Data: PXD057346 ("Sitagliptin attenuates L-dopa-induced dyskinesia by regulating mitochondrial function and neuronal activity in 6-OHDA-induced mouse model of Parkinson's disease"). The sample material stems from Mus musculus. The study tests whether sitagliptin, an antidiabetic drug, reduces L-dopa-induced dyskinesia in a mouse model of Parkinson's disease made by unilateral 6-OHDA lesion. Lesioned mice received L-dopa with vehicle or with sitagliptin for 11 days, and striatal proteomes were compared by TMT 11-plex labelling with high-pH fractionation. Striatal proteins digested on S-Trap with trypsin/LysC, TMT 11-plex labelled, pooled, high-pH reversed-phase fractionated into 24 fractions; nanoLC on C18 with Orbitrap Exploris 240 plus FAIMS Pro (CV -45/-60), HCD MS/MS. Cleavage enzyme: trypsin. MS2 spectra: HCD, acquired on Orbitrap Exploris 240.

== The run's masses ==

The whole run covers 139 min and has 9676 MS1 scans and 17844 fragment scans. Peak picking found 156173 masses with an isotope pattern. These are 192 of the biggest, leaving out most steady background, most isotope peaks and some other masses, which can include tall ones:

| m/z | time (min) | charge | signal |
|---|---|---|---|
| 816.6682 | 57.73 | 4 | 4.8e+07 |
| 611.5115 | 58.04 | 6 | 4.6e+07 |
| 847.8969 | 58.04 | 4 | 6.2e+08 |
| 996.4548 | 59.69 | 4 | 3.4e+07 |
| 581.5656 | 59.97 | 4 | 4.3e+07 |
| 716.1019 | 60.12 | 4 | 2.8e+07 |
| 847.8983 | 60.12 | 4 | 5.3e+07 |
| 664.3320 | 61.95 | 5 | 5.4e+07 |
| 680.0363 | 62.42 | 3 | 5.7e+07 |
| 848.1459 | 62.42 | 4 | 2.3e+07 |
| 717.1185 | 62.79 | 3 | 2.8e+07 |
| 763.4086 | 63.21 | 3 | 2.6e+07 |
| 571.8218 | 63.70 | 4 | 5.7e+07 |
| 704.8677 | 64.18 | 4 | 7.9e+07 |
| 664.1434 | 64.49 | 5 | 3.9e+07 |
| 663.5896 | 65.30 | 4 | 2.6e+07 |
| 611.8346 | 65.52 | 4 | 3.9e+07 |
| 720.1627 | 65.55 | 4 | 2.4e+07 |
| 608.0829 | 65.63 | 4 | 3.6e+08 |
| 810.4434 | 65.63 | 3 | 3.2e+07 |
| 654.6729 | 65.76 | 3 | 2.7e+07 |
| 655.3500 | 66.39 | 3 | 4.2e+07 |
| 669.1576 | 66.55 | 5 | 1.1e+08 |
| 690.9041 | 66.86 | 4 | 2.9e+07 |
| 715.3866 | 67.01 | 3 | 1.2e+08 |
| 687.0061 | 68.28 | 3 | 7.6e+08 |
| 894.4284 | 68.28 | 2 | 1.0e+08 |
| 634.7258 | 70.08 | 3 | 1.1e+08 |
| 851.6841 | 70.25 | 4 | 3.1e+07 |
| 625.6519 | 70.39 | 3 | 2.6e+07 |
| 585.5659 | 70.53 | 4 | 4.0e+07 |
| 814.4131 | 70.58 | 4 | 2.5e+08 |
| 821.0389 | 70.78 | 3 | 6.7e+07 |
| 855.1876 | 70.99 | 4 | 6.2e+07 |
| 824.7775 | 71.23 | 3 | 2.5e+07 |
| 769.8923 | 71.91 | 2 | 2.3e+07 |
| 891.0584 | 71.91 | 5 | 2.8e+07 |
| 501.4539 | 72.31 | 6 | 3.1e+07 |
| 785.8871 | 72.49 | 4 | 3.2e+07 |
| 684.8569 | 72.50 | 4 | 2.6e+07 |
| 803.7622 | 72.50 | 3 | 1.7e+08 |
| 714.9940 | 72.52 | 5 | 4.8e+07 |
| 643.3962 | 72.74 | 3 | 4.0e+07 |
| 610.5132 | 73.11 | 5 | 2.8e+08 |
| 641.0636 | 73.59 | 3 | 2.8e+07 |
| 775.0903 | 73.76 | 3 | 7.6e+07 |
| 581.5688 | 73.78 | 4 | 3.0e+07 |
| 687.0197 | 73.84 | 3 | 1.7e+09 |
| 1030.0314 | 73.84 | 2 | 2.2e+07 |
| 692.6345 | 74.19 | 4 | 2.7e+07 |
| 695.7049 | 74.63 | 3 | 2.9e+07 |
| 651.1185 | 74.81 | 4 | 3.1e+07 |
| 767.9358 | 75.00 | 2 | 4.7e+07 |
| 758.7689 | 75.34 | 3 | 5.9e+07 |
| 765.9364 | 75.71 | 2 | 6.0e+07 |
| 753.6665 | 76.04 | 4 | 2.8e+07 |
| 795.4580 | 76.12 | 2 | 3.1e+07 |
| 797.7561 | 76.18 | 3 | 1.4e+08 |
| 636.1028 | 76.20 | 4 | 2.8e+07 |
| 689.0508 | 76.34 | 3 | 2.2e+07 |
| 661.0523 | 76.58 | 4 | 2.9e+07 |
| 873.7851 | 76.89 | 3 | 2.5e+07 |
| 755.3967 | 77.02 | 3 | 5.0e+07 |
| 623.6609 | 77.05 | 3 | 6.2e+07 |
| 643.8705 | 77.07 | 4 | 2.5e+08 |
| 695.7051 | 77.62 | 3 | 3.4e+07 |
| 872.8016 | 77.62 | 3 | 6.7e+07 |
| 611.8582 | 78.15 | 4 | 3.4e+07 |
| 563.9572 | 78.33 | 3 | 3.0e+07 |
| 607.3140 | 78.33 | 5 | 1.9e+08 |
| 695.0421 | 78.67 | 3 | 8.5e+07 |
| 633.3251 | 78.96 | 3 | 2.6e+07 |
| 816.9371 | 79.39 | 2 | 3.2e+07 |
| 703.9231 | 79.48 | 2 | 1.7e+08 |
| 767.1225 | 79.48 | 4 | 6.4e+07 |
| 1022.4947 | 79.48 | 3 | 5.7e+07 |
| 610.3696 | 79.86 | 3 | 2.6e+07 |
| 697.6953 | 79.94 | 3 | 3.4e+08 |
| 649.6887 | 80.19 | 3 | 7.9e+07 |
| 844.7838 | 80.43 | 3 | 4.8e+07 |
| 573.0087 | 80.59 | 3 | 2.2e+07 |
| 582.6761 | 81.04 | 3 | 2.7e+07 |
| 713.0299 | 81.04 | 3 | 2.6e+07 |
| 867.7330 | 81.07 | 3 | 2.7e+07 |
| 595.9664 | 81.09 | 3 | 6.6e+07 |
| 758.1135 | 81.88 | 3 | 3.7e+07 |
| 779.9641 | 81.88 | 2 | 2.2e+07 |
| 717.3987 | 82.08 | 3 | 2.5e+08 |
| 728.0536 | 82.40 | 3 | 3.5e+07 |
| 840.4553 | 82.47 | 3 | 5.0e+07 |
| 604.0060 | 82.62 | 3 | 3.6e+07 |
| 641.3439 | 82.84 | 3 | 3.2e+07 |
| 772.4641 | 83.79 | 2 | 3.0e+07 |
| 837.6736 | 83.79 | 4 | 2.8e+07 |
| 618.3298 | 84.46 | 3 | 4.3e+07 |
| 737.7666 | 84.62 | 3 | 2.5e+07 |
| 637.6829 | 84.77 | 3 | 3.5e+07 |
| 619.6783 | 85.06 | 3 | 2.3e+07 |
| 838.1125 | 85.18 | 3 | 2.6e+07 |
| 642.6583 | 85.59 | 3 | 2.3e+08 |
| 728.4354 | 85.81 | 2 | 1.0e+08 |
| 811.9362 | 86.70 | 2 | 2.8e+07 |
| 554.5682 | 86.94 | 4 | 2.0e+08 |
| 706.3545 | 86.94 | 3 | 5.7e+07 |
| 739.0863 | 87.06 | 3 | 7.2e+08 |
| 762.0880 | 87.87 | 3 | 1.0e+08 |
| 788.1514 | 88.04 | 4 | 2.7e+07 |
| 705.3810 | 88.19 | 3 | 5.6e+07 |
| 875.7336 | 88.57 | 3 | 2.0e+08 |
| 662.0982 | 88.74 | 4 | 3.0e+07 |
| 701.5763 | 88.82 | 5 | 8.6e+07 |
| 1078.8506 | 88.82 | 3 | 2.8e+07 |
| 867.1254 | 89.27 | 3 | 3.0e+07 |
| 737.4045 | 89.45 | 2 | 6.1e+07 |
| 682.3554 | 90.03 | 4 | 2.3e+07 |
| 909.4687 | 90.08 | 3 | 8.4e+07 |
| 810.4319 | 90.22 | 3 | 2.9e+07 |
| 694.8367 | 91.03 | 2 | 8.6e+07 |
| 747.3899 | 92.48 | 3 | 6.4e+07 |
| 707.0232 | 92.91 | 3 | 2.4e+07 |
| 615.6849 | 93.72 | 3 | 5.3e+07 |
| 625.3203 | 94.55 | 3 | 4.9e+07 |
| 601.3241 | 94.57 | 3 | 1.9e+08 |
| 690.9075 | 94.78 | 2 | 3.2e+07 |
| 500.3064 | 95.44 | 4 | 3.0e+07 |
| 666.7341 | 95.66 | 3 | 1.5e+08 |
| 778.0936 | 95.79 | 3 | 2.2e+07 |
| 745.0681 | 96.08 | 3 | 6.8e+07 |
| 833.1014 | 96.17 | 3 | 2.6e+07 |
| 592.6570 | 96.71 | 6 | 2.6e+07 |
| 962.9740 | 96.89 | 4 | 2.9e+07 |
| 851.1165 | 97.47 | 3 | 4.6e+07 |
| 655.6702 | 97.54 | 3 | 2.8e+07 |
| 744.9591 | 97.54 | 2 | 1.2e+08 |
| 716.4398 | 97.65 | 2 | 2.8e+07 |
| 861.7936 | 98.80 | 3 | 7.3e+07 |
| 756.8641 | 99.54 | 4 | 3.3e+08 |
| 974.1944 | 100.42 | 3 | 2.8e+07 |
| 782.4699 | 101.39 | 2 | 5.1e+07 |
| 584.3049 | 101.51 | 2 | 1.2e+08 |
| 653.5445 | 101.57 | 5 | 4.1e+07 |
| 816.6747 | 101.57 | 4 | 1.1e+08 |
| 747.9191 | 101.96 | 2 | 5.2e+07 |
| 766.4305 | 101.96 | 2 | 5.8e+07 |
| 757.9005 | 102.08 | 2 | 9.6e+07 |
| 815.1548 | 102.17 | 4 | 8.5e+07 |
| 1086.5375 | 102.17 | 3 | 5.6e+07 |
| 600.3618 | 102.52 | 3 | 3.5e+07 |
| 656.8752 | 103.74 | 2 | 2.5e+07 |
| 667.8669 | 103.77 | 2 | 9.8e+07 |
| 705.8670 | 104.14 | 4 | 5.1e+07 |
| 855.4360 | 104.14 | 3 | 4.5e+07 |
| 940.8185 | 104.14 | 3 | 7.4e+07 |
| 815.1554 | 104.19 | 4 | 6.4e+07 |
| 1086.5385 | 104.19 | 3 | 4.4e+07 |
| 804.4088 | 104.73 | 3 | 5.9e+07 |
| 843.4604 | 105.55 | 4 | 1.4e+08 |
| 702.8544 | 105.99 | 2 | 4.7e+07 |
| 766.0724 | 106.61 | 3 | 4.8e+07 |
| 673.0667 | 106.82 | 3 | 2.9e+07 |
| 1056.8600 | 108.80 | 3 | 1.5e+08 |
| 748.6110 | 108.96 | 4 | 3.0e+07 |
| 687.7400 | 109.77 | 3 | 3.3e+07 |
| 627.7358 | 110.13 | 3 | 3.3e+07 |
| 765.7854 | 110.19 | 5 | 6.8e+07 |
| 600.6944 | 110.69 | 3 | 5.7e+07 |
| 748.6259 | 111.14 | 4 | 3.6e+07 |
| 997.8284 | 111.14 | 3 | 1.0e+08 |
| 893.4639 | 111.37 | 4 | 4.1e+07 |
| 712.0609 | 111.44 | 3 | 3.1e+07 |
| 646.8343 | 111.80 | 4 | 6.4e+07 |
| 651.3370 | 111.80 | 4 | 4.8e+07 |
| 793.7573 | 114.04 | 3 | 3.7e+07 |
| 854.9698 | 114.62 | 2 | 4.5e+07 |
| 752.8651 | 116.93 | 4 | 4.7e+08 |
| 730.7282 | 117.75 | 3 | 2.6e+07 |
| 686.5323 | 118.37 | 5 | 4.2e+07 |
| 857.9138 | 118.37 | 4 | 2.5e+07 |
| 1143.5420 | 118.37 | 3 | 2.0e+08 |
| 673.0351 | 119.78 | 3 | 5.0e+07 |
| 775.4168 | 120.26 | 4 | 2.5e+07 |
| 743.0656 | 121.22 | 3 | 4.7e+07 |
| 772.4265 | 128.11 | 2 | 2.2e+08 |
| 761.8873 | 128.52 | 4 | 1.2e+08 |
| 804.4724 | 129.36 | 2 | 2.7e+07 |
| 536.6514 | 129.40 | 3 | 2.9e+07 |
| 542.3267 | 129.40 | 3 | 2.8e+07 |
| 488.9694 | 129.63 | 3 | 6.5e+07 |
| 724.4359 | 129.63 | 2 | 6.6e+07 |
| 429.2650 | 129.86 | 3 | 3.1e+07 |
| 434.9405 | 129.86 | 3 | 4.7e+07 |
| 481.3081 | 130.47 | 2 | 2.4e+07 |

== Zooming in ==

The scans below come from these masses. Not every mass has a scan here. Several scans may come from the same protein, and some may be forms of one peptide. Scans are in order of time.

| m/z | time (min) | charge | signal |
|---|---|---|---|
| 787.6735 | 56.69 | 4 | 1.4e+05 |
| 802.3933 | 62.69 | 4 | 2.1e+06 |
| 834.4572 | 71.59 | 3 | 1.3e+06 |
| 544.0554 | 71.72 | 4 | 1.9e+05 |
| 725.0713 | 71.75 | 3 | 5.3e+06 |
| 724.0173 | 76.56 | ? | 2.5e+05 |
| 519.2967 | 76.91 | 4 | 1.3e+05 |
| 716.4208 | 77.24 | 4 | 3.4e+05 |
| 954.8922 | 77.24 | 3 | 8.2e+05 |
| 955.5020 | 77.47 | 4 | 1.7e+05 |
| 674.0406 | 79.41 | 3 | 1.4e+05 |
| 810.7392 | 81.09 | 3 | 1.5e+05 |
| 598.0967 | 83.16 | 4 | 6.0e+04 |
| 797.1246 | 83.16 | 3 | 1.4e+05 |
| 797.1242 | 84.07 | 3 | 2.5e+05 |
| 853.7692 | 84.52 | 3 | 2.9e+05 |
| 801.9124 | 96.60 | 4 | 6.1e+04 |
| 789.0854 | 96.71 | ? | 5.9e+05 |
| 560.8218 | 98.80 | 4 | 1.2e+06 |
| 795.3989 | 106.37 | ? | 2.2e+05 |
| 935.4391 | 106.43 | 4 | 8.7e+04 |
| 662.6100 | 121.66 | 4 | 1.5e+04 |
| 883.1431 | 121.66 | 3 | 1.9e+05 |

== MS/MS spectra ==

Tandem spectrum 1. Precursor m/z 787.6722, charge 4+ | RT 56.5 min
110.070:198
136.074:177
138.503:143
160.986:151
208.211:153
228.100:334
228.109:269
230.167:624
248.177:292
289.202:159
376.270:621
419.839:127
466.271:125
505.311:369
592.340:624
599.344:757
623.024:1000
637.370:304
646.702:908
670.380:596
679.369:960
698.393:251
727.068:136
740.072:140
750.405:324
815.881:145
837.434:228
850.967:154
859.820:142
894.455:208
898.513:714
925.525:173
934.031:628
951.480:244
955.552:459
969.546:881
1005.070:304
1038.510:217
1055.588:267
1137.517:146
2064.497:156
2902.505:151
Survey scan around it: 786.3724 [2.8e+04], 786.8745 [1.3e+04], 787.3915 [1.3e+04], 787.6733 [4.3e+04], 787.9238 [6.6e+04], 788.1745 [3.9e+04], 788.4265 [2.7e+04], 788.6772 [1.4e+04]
ID: [TMT6plex]-VK[TMT6plex]VFSVRGTSFEAAATSGGSASSEK[TMT6plex]
Certainty: 0.99
Alternatives: none
Labelled peaks: b13+++ 623.024 | y4 679.369 | b14+++ 646.702 | b14++ 969.546 | b12+++ 599.344 | b12++ 898.513 | b13++ 934.031 | cleaved tag 230.167 | y3 592.340 | y1 376.270 | b15+++ 670.380 | y2 505.311 | y5 750.405 | b15++ 1005.070 | b16++ 1055.588 | y8 951.480 | y6 837.434 | y9 1038.510 | y7 894.455 | b13-NH3++ 925.525

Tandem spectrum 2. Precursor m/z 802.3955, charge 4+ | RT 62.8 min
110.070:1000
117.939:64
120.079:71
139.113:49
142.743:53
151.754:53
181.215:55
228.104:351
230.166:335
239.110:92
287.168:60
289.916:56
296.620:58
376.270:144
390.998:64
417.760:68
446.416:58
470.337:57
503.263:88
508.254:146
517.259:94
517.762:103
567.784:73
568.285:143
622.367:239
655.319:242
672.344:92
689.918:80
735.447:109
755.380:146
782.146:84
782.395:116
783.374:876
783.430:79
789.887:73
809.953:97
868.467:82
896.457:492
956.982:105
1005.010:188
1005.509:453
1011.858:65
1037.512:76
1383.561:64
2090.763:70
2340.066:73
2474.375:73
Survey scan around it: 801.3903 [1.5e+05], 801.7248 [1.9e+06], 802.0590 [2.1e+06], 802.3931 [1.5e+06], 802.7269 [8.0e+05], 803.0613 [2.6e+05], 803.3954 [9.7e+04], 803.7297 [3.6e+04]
ID: [TMT6plex]-DYFQIHTPC[Carbamidomethyl]DEEGK[TMT6plex]TQIM[Oxidation]YK[TMT6plex]
Certainty: 0.90
Alternatives: none
Labelled peaks: immonium H 110.070 | b4 783.374 | b5 896.457 | cleaved tag 230.166 | b3 655.319 | y3-CH4SO 622.367 | b2 508.254 | a4 755.380 | y1 376.270 | y4-CH4SO 735.447 | b6++ M+1 517.762 | b6++ 517.259 | int(HT) 239.110 | a5 868.467 | b7++ 567.784 | immonium F 120.079

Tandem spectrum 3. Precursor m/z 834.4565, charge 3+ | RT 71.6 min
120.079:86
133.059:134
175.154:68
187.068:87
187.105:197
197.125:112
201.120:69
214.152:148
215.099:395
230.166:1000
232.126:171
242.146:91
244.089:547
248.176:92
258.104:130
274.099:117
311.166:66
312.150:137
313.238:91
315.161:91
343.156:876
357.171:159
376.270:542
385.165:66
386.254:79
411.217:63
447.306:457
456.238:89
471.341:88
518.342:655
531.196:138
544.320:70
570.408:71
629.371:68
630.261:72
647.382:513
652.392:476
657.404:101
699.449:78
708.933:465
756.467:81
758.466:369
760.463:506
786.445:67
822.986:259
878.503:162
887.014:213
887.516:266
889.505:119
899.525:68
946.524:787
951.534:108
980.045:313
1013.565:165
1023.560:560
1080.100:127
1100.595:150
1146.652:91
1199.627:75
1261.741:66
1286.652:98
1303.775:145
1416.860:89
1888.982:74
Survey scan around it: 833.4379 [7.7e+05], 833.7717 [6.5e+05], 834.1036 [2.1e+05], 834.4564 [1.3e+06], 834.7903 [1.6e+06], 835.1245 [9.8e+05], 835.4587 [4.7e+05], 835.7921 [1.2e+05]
ID: VDQLSGEQEVLK[TMT6plex]GELEAAK[TMT6plex]
Certainty: 0.99
Alternatives: none
Labelled peaks: cleaved tag 230.166 | b3 343.156 | y7 946.524 | y3 518.342 | y15++ 1023.560 | int(DQ) 244.089 | y1 376.270 | y4 647.382 | y5 760.463 | y8++ 652.392 | y9++ 708.933 | y2 447.306 | b2 215.099 | y10++ 758.466 | y14++ 980.045 | y12++ M+1 887.516 | y11++ 822.986 | y12++ 887.014 | a2 187.105 | y12-NH3++ 878.503 | int(DQL) 357.171 | int(QL-CO) 214.152 | y8 1303.775 | int(EQ) 258.104 | y16++ 1080.100 | y6 889.505 | int(SGE) 274.099 | y13++ 951.534 | int(LK[TMT6plex]GE) 657.404 | a3 315.161 | int(QL) 242.146 | b4 456.238 | y9 1416.860 | int(LK[TMT6plex]) 471.341 | int(GE) 187.068 | int(EVLK[TMT6plex]) 699.449 | int(VLK[TMT6plex]) 570.408 | int(K[TMT6plex]GE) 544.320 | int(LS) 201.120 | y4-H2O 629.371

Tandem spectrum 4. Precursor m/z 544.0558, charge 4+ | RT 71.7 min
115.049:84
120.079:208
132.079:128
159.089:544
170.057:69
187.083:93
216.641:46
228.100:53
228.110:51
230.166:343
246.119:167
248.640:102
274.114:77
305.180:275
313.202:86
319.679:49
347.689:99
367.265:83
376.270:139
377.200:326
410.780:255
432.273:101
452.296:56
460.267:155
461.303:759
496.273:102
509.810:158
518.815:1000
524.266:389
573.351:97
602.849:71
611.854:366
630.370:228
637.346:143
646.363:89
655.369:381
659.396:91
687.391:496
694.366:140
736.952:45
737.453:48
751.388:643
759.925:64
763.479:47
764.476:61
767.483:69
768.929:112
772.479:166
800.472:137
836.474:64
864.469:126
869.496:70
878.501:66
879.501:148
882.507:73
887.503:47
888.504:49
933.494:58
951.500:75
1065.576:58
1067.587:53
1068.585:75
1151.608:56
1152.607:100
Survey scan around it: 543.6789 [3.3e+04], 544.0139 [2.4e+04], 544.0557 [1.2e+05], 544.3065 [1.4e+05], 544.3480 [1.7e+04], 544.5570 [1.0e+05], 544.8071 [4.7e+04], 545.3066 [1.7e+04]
ID: [TMT6plex]-M[Oxidation]FIGGLSWDTSK[TMT6plex]K[TMT6plex]
Certainty: 0.99
Alternatives: none
Labelled peaks: y5++ 518.815 | y4++ 461.303 | b5 751.388 | immonium W 159.089 | b5-CH4SO 687.391 | b2 524.266 | y7++ 655.369 | y6++ 611.854 | cleaved tag 230.166 | b1 377.200 | y3++ 410.780 | b4-CH4SO 630.370 | immonium F 120.079 | int(SW-CO) 246.119 | y5-H2O++ 509.810 | b2-CH4SO 460.267 | b3 637.346 | b4 694.366 | y1 376.270 | b6-CH4SO 800.472 | b6 864.469 | y10++ 768.929 | a2 496.273 | b3-CH4SO 573.351 | y7-H2O++ 646.363 | int(GG) 115.049 | y2++ 367.265 | int(SW) 274.114 | b7 951.500 | y6-H2O++ 602.849 | y10-H2O++ 759.925 | a6 836.474 | b7-H2O 933.494 | y4-H2O++ 452.296 | b7-CH4SO M+1 888.504 | b7-CH4SO 887.503

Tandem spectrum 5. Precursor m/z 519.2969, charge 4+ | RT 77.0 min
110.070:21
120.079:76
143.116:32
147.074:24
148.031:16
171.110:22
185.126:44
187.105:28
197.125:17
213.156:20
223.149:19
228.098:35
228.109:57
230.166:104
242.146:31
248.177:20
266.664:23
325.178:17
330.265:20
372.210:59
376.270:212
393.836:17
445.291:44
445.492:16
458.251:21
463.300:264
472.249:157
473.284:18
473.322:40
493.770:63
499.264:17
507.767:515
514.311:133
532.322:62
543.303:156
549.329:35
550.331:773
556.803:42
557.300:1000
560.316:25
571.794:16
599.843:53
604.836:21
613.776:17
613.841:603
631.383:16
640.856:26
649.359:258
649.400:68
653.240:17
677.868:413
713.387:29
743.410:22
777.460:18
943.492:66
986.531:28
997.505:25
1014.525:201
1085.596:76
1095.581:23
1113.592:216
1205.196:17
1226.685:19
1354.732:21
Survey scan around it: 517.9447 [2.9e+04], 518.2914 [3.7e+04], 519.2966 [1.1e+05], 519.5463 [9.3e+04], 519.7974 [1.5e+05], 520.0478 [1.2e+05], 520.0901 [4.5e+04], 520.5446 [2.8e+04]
ID: [TMT6plex]-LREDAEAVLAGAVSSK[TMT6plex]
Certainty: 0.99
Alternatives: none
Labelled peaks: b8++ 557.300 | y3 550.331 | b9++ 613.841 | b7++ 507.767 | b11++ 677.868 | y2 463.300 | b10++ 649.359 | b8 1113.592 | y1 376.270 | b7 1014.525 | b6++ 472.249 | cleaved tag 230.166 | a8 1085.596 | y4 649.400 | b6 943.492 | y3-H2O 532.322 | b4++ 372.210 | int(LA) 185.126 | y2-H2O 445.291 | int(AV-CO) 143.116 | int(LAG) 242.146 | b12++ 713.387 | a7 986.531 | int(VS) 187.105 | b7-NH3 997.505 | b8-H2O 1095.581 | y3-H2O++ 266.664 | int(AV) 171.110 | b4 743.410 | b9-H2O++ 604.836 | b11 1354.732 | int(VL) 213.156 | b9 1226.685 | y2-H2O++ 223.149 | y6 777.460 | y4-H2O 631.383

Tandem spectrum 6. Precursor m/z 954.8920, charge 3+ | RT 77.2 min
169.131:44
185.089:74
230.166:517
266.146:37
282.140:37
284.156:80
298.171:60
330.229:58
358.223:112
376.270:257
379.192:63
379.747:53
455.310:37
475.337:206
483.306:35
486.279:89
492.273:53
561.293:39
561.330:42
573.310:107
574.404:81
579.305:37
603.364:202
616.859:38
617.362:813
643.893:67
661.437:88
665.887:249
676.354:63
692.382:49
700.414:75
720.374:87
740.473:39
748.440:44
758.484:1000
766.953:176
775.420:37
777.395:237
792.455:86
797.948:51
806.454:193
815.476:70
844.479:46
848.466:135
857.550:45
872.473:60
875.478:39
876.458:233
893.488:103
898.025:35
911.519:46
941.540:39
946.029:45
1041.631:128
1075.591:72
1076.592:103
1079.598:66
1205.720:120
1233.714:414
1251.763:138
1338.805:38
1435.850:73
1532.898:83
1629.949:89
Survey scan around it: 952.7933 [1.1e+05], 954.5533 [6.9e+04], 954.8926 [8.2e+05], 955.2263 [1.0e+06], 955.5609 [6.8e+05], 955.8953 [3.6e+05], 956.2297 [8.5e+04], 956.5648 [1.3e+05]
ID: [TMT6plex]-QQSFGVK[TMT6plex]PPPSPLSPVPSVVK[TMT6plex]
Certainty: 0.99
Alternatives: none
Labelled peaks: y5 758.484 | b7++ 617.362 | cleaved tag 230.166 | b7 1233.714 | y1 376.270 | b8++ 665.887 | b5 777.395 | b6 876.458 | y2 475.337 | b11++ 806.454 | y13++ 766.953 | y10 1251.763 | a6 848.466 | y8 1041.631 | a7 1205.720 | b1 358.223 | b3 573.310 | y14 1629.949 | b2 486.279 | y4 661.437 | b4 720.374 | y13 1532.898 | y3 574.404 | int(SPV) 284.156 | int(PS) 185.089 | y12 1435.850 | y14++ 815.476 | int(PPPS) 379.192 | int(SPL) 298.171 | a1 330.229 | int(PPSPL) 492.273 | y5++ 379.747 | a4 692.382 | b13++ 911.519 | b14-H2O++ 946.029 | y6 857.550 | y5-H2O 740.473 | y11 1338.805 | int(SPV-H2O) 266.146 | int(PPS) 282.140 | int(PPSPLS) 579.305 | int(K[TMT6plex]P) 455.310

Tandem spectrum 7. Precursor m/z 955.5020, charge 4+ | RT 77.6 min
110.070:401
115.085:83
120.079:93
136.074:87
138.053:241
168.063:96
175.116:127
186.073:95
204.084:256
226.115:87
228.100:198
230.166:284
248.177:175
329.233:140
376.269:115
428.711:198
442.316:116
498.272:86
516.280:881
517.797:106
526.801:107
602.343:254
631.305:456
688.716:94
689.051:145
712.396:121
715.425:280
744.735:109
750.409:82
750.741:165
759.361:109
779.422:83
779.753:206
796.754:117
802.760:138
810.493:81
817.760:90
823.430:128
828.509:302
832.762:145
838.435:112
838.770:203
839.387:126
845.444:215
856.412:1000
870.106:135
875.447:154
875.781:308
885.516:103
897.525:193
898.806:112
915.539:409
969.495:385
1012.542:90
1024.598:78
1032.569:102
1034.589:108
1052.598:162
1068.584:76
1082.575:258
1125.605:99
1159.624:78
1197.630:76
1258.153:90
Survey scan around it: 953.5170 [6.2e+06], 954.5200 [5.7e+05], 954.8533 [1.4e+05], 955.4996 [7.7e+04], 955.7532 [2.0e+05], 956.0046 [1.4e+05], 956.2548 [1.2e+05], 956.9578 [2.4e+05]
ID: [TMT6plex]-VIC[Carbamidomethyl]ILSHPIK[TMT6plex]NTNDANSC[Carbamidomethyl]QIIIPQN[Deamidated]QVNR
Certainty: 0.98
Alternatives: none
Labelled peaks: y7 856.412 | y4 516.280 | y5 631.305 | b6 915.539 | immonium H 110.070 | y8 969.495 | b19+++ M+1 875.781 | b5 828.509 | cleaved tag 230.166 | b4 715.425 | y9 1082.575 | b3 602.343 | b17+++ M+1 779.753 | y7++ 428.711 | b6-H2O 897.525 | b16+++ M+1 750.741 | b7 1052.598 | b19+++ 875.447 | b14+++ M+1 689.051 | b18+++ 832.762 | b1 329.233 | y1 175.116 | y7-NH3 839.387 | b15+++ 712.396 | b2 442.316 | y6 759.361 | b7-H2O 1034.589 | b7++ 526.801 | b7-H2O++ 517.797 | b14++ 1032.569 | b14+++ 688.716 | int(PQ) 226.115 | y4-H2O 498.272 | b17+++ 779.422 | b16+++ 750.409 | b10++ 810.493 | a7 1024.598 | b17-H2O++ 1159.624

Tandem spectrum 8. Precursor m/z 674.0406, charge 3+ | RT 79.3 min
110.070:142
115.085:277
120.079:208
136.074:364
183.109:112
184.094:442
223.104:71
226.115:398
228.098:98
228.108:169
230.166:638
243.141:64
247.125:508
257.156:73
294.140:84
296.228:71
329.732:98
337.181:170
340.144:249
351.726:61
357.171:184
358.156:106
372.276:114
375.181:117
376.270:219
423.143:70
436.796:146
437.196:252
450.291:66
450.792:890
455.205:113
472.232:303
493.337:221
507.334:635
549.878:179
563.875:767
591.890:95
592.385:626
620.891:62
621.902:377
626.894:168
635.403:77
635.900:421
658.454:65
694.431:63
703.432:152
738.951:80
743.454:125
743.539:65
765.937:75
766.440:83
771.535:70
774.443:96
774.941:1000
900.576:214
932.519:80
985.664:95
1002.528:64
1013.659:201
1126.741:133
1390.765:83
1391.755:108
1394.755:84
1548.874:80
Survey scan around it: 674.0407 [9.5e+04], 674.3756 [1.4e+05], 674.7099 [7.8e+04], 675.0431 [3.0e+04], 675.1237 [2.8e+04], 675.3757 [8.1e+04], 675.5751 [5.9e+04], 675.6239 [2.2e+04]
ID: none found

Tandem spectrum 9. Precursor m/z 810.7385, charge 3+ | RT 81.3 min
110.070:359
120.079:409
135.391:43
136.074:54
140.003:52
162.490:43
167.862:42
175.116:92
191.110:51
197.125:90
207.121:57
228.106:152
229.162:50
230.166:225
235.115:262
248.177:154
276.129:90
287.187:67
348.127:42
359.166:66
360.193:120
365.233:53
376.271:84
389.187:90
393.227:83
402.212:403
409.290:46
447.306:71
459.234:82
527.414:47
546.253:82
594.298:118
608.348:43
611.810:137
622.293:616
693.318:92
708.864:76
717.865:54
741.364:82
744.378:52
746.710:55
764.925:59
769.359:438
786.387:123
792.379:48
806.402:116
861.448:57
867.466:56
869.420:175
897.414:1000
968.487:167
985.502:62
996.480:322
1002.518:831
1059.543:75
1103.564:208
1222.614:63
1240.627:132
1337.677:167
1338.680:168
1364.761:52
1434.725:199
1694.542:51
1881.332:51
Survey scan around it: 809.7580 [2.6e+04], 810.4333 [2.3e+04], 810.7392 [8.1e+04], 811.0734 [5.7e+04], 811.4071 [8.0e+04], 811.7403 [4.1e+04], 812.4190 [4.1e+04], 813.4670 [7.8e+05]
ID: [TMT6plex]-GN[Deamidated]GYFQVPPHTPVIFGEAGGR
Certainty: 0.99
Alternatives: none
Labelled peaks: b6 897.414 | y10 1002.518 | b4 622.293 | b5 769.359 | immonium F 120.079 | b2 402.212 | immonium H 110.070 | b7 996.480 | int(PH) 235.115 | cleaved tag 230.166 | y11 1103.564 | y14 1434.725 | a6 869.420 | y13 M+1 1338.680 | y13 1337.677 | a7 968.487 | y12-H2O++ 611.810 | y12 1240.627 | y4 360.193 | a4 594.298 | y8 806.402 | y7 693.318 | y1 175.116 | int(FQ) 276.129 | int(VP) 197.125 | a5 741.364 | b3 459.234 | y6 546.253 | y14-H2O++ 708.864 | b1 287.187 | y12-H2O 1222.614 | y10-NH3 985.502 | int(PH-CO) 207.121 | immonium Y 136.074 | y14++ 717.865

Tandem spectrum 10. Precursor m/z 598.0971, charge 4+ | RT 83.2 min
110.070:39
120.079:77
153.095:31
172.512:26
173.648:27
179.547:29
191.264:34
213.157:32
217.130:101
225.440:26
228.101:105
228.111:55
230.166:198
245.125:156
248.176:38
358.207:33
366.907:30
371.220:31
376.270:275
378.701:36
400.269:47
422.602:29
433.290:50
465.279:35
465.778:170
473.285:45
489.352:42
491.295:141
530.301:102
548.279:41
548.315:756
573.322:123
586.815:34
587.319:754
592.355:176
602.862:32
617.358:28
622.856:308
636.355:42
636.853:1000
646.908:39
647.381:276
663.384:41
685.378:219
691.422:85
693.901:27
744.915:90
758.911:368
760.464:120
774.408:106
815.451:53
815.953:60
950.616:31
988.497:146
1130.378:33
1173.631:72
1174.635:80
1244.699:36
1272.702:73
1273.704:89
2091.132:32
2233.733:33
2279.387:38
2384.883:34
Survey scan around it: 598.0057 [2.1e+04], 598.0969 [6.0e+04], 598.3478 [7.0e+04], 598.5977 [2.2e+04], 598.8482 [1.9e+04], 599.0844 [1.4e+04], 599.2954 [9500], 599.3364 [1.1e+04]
ID: [TMT6plex]-VK[TMT6plex]EDENVPFLLVGN[Deamidated]K[TMT6plex]
Certainty: 0.99
Alternatives: none
Labelled peaks: b7++ 636.853 | y3 548.315 | b6++ 587.319 | b9++ 758.911 | y4 647.381 | y1 376.270 | b8++ 685.378 | cleaved tag 230.166 | b4++ 465.778 | int(PF) 245.125 | y2 491.295 | y5 760.464 | b5++ 530.301 | int(PF-CO) 217.130 | b7 M+1 1273.704 | b6 M+1 1174.635 | immonium F 120.079 | b7 1272.702 | b6 1173.631 | b10++ M+1 815.953 | b10++ 815.451 | y2-H2O 473.285 | a7 1244.699 | int(PFL) 358.207 | int(LV) 213.157

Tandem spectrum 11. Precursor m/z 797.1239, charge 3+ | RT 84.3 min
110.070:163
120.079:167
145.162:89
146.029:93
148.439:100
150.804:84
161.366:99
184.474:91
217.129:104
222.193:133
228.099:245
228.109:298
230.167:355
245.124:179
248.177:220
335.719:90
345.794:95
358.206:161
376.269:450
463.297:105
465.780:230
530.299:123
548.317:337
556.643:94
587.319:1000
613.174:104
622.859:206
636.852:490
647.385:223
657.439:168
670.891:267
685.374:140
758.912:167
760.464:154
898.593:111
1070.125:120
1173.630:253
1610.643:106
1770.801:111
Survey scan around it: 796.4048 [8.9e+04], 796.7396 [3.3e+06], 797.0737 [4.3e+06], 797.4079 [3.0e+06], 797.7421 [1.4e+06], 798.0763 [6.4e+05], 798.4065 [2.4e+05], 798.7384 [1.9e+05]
Same neutral mass as scan 10, in a different charge state. The peaks in common include scan 10's b6++, b7++, b8++, b9++, y1, y3, y4 and y5.
ID: [TMT6plex]-VK[TMT6plex]EDENVPFLLVGN[Deamidated]K[TMT6plex]
Certainty: 0.98
Alternatives: none
Labelled peaks: b6++ 587.319 | b7++ 636.852 | y1 376.269 | cleaved tag 230.167 | y3 548.317 | b6 1173.630 | b4++ 465.780 | y4 647.385 | int(PF) 245.124 | immonium F 120.079 | b9++ 758.912 | int(PFL) 358.206 | y5 760.464 | b8++ 685.374 | b5++ 530.299 | int(PF-CO) 217.129

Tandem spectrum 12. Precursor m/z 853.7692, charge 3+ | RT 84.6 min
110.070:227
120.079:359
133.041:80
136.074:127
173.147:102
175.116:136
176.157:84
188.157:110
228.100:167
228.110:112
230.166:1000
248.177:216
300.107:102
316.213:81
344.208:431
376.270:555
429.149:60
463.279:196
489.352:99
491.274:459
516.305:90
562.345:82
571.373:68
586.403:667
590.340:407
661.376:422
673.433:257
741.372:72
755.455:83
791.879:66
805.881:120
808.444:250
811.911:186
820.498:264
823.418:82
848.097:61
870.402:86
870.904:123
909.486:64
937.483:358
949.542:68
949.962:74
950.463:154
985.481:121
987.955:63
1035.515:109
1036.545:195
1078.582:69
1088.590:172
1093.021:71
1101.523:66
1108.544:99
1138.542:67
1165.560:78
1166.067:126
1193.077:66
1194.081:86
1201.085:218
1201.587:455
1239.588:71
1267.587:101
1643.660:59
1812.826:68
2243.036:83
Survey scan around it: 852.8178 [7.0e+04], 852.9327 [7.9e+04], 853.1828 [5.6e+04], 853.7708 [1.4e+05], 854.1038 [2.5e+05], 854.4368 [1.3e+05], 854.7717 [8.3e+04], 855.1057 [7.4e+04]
ID: [TMT6plex]-NFVAFEVC[Carbamidomethyl]REEEFSPLK[TMT6plex]
Certainty: 0.99
Alternatives: none
Labelled peaks: cleaved tag 230.166 | y3 586.403 | y1 376.270 | b2 491.274 | b1 344.208 | b4 661.376 | b3 590.340 | immonium F 120.079 | b6 937.483 | y5 820.498 | y4 673.433 | b5 808.444 | a2 463.279 | b7 1036.545 | y11++ 811.911 | y13++ M+1 950.463 | b12++ M+1 870.904 | y14++ 985.481 | b11++ 805.881 | y16++ 1108.544 | y2 489.352 | b12++ 870.402 | a3 562.345 | a1 316.213 | immonium C(cam) 133.041 | y13++ 949.962 | y7 1078.582 | y6 949.542 | a6 909.486 | parent-NH3+++ 848.097

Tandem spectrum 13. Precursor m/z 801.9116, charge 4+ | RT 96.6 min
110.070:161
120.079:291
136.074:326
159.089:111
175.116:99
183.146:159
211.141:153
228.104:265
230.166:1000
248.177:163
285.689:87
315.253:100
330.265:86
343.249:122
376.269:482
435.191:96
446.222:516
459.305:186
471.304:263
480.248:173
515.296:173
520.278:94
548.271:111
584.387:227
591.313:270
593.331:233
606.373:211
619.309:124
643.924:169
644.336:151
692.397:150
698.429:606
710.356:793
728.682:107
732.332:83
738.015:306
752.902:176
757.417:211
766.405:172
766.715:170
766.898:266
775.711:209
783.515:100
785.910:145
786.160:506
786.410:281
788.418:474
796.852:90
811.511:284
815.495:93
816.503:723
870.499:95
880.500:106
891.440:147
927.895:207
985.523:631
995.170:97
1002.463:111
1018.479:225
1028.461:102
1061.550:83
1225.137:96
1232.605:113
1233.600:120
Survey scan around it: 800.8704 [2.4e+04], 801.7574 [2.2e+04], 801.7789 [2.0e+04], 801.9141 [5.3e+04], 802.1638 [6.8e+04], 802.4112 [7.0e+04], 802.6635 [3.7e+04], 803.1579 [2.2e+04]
ID: [TMT6plex]-GGFREDQWEEEFDK[TMT6plex]IPLFM[Oxidation]K[TMT6plex]
Certainty: 0.90
Alternatives: none
Labelled peaks: cleaved tag 230.166 | y5-CH4SO 816.503 | b6++ 446.222 | parent-CH4SO++++ M+1 786.160 | y1 376.269 | b14+++ 738.015 | immonium F 120.079 | parent-CH4SO++++ M+2 786.410 | y3-CH4SO 606.373 | b15+++ 775.711 | b13++ 927.895 | y2-CH4SO 459.305 | b6 891.440 | parent-CH4SO++++ 785.910 | b7-NH3 1002.463 | immonium W 159.089 | y5 880.500 | b11++ 796.852 | b10++ 732.332

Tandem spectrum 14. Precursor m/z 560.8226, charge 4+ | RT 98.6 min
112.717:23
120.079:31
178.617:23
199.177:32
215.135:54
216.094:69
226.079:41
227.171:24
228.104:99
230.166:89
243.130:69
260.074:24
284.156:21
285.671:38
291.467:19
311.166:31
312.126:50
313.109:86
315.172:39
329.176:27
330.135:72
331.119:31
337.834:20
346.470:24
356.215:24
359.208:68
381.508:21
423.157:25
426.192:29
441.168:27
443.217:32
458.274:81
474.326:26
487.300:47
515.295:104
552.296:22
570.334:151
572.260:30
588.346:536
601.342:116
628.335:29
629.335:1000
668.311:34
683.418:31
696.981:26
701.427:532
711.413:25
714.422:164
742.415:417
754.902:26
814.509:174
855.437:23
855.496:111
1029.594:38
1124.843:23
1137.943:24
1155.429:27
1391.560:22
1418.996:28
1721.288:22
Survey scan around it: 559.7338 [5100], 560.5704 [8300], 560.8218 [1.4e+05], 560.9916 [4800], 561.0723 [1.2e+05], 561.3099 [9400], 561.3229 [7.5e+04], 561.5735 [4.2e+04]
ID: [TMT6plex]-EVGNLLLENSQLLET[Dehydrated]K[TMT6plex]
Certainty: 0.70
Alternatives: [TMT6plex]-EVGNLLLENSQLLE[Dehydrated]TK[TMT6plex] - 0.20
Localization is not certain.
Labelled peaks under the best match: b4 629.335 | y3 588.346 | y4 701.427 | b5 742.415 | y5 814.509 | a5 714.422 | y3-H2O 570.334 | a4 601.342 | b6 855.496 | b3 515.295 | cleaved tag 230.166 | int(ENS-H2O) 313.109 | b2 458.274 | int(NSQ) 330.135 | int(SQ) 216.094 | int(LE) 243.130 | b1 359.208 | int(LE-CO) 215.135 | int(NSQ-H2O) 312.126 | a3 487.300 | y7 1029.594 | y3-H2O++ 285.671 | int(NSQL) 443.217 | int(LL-CO) 199.177 | int(ENS) 331.119 | y4-H2O 683.418 | int(SQL-H2O) 311.166 | y9-NH3++ 628.335 | int(SQL) 329.176 | int(LLE) 356.215 | int(LL) 227.171

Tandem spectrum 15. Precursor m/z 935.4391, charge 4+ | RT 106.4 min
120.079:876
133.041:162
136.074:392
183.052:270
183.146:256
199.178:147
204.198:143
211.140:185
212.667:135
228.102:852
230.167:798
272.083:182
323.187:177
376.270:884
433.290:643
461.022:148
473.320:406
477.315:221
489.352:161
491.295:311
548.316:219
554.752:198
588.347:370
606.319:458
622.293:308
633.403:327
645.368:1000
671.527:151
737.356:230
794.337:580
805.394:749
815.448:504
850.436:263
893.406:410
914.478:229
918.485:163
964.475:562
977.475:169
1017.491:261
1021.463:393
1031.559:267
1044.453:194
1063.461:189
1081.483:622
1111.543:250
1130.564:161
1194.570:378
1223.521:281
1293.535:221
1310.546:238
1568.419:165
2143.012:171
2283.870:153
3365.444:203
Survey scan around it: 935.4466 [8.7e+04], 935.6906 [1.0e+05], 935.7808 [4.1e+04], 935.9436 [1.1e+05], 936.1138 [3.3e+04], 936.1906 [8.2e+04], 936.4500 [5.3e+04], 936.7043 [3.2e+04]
ID: [TMT6plex]-NYDGDVQSDSVAQGYGSLGMM[Oxidation]TSVLIC[Carbamidomethyl]PDGK[TMT6plex]
Certainty: 0.45
Alternatives: [TMT6plex]-NYDGDVQSDSVAQGYGSLGM[Oxidation]MTSVLIC[Carbamidomethyl]PDGK[TMT6plex] - 0.45
Localization is not certain.
Labelled peaks under the best match: y4 645.368 | y1 376.270 | cleaved tag 230.167 | y5 805.394 | y2 433.290 | b5 794.337 | b6 893.406 | b7 1021.463 | immonium Y 136.074 | b3 622.293 | b9 1223.521 | y7 1031.559 | b10 1310.546 | y3 548.316 | y4++ 323.187 | y6 918.485 | immonium C(cam) 133.041

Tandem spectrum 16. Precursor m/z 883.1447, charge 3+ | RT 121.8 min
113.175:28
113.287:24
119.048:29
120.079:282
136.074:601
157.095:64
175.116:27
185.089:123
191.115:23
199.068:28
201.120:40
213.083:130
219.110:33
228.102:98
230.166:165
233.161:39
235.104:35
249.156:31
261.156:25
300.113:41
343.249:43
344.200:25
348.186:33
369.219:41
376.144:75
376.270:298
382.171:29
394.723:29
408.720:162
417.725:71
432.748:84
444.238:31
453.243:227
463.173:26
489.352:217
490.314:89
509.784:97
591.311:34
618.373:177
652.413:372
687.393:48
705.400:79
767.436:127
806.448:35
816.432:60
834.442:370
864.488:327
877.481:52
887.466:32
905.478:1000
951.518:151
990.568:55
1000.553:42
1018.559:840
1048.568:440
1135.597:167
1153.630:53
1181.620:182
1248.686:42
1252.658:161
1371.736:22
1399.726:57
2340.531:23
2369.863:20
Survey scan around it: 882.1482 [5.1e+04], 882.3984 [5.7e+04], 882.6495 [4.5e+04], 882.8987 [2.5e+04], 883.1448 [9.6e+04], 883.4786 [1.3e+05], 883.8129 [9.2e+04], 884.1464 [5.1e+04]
ID: [TMT6plex]-LFQSEALYAFLSPSPDYLK[TMT6plex]
Certainty: 0.90
Alternatives: none
Labelled peaks: b6 905.478 | b7 1018.559 | immonium Y 136.074 | y7 1048.568 | y3 652.413 | b5 834.442 | y5 864.488 | y1 376.270 | immonium F 120.079 | y2 489.352 | b8 1181.620 | b3 618.373 | y8 1135.597 | cleaved tag 230.166 | b9 1252.658 | y6 951.518 | int(PD) 213.083 | y4 767.436 | int(SP) 185.089 | b2 490.314 | y5++ 432.748 | b4 705.400 | int(PDY) 376.144 | int(SP-CO) 157.095 | b5-H2O 816.432 | b10 1399.726 | a7 990.568 | a8 1153.630 | a6 877.481 | b4-H2O 687.393 | b1 343.249 | y9 1248.686 | b7-H2O 1000.553 | int(SPD) 300.113 | int(LS) 201.120 | int(FL-CO) 233.161 | int(YA) 235.104 | a5 806.448 | int(AF) 219.110 | int(ALY) 348.186 | b6-H2O 887.466 | int(YAF) 382.171 | int(SPDY) 463.173 | int(FL) 261.156 | int(AF-CO) 191.115 | a10 1371.736

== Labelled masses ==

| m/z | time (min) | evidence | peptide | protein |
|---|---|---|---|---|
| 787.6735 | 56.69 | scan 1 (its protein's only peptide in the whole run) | [TMT6plex]-VK[TMT6plex]VFSVRGTSFEAAATSGGSASSEK[TMT6plex] | Etfa (rests on one peptide) |
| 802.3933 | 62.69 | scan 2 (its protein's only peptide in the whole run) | [TMT6plex]-DYFQIHTPC[Carbamidomethyl]DEEGK[TMT6plex]TQIM[Oxidation]YK[TMT6plex] | Elapor2 (rests on one peptide) |
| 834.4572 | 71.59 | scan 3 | VDQLSGEQEVLK[TMT6plex]GELEAAK[TMT6plex] | Mapk8ip3 |
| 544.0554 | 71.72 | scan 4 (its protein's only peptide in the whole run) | [TMT6plex]-M[Oxidation]FIGGLSWDTSK[TMT6plex]K[TMT6plex] | Hnrnpdl (rests on one peptide) |
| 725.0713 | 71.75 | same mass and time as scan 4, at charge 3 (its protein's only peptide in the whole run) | [TMT6plex]-M[Oxidation]FIGGLSWDTSK[TMT6plex]K[TMT6plex] | Hnrnpdl (rests on one peptide) |
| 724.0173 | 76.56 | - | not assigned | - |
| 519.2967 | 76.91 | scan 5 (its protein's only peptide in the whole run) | [TMT6plex]-LREDAEAVLAGAVSSK[TMT6plex] | Slc25a42 (rests on one peptide) |
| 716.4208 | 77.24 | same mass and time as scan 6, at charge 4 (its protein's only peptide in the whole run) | [TMT6plex]-QQSFGVK[TMT6plex]PPPSPLSPVPSVVK[TMT6plex] | Raph1 (rests on one peptide) |
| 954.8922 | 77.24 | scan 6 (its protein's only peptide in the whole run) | [TMT6plex]-QQSFGVK[TMT6plex]PPPSPLSPVPSVVK[TMT6plex] | Raph1 (rests on one peptide) |
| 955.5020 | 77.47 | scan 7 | [TMT6plex]-VIC[Carbamidomethyl]ILSHPIK[TMT6plex]NTNDANSC[Carbamidomethyl]QIIIPQN[Deamidated]QVNR | Gdi2 |
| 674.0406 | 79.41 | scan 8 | not assigned | - |
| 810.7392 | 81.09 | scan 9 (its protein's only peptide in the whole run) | [TMT6plex]-GN[Deamidated]GYFQVPPHTPVIFGEAGGR | Wdr48 (rests on one peptide) |
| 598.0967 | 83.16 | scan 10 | [TMT6plex]-VK[TMT6plex]EDENVPFLLVGN[Deamidated]K[TMT6plex] | Rala |
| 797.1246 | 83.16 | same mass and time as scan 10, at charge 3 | [TMT6plex]-VK[TMT6plex]EDENVPFLLVGN[Deamidated]K[TMT6plex] | Rala |
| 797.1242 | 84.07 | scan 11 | [TMT6plex]-VK[TMT6plex]EDENVPFLLVGN[Deamidated]K[TMT6plex] | Rala |
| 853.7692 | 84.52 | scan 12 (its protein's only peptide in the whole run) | [TMT6plex]-NFVAFEVC[Carbamidomethyl]REEEFSPLK[TMT6plex] | Uap1l1 (rests on one peptide) |
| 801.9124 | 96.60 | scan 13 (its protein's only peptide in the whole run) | [TMT6plex]-GGFREDQWEEEFDK[TMT6plex]IPLFM[Oxidation]K[TMT6plex] | Ttc4 (rests on one peptide) |
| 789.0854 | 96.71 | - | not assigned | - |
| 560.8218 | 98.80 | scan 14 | [TMT6plex]-EVGNLLLENSQLLET[Dehydrated]K[TMT6plex] (site uncertain) | Mapk8ip3 |
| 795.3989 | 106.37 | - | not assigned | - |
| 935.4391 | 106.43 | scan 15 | [TMT6plex]-NYDGDVQSDSVAQGYGSLGMM[Oxidation]TSVLIC[Carbamidomethyl]PDGK[TMT6plex] (site uncertain) | Idh1 |
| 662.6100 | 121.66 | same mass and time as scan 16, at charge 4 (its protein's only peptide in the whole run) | [TMT6plex]-LFQSEALYAFLSPSPDYLK[TMT6plex] | Snx25 (rests on one peptide) |
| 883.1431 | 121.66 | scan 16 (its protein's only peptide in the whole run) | [TMT6plex]-LFQSEALYAFLSPSPDYLK[TMT6plex] | Snx25 (rests on one peptide) |

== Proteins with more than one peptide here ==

- Scans 3 and 14: 2 peptides of C-Jun-amino-terminal kinase-interacting protein 3 (Mapk8ip3, Q9ESN9). These scans cover residues 420-435 and 449-467 of its 1337 residues.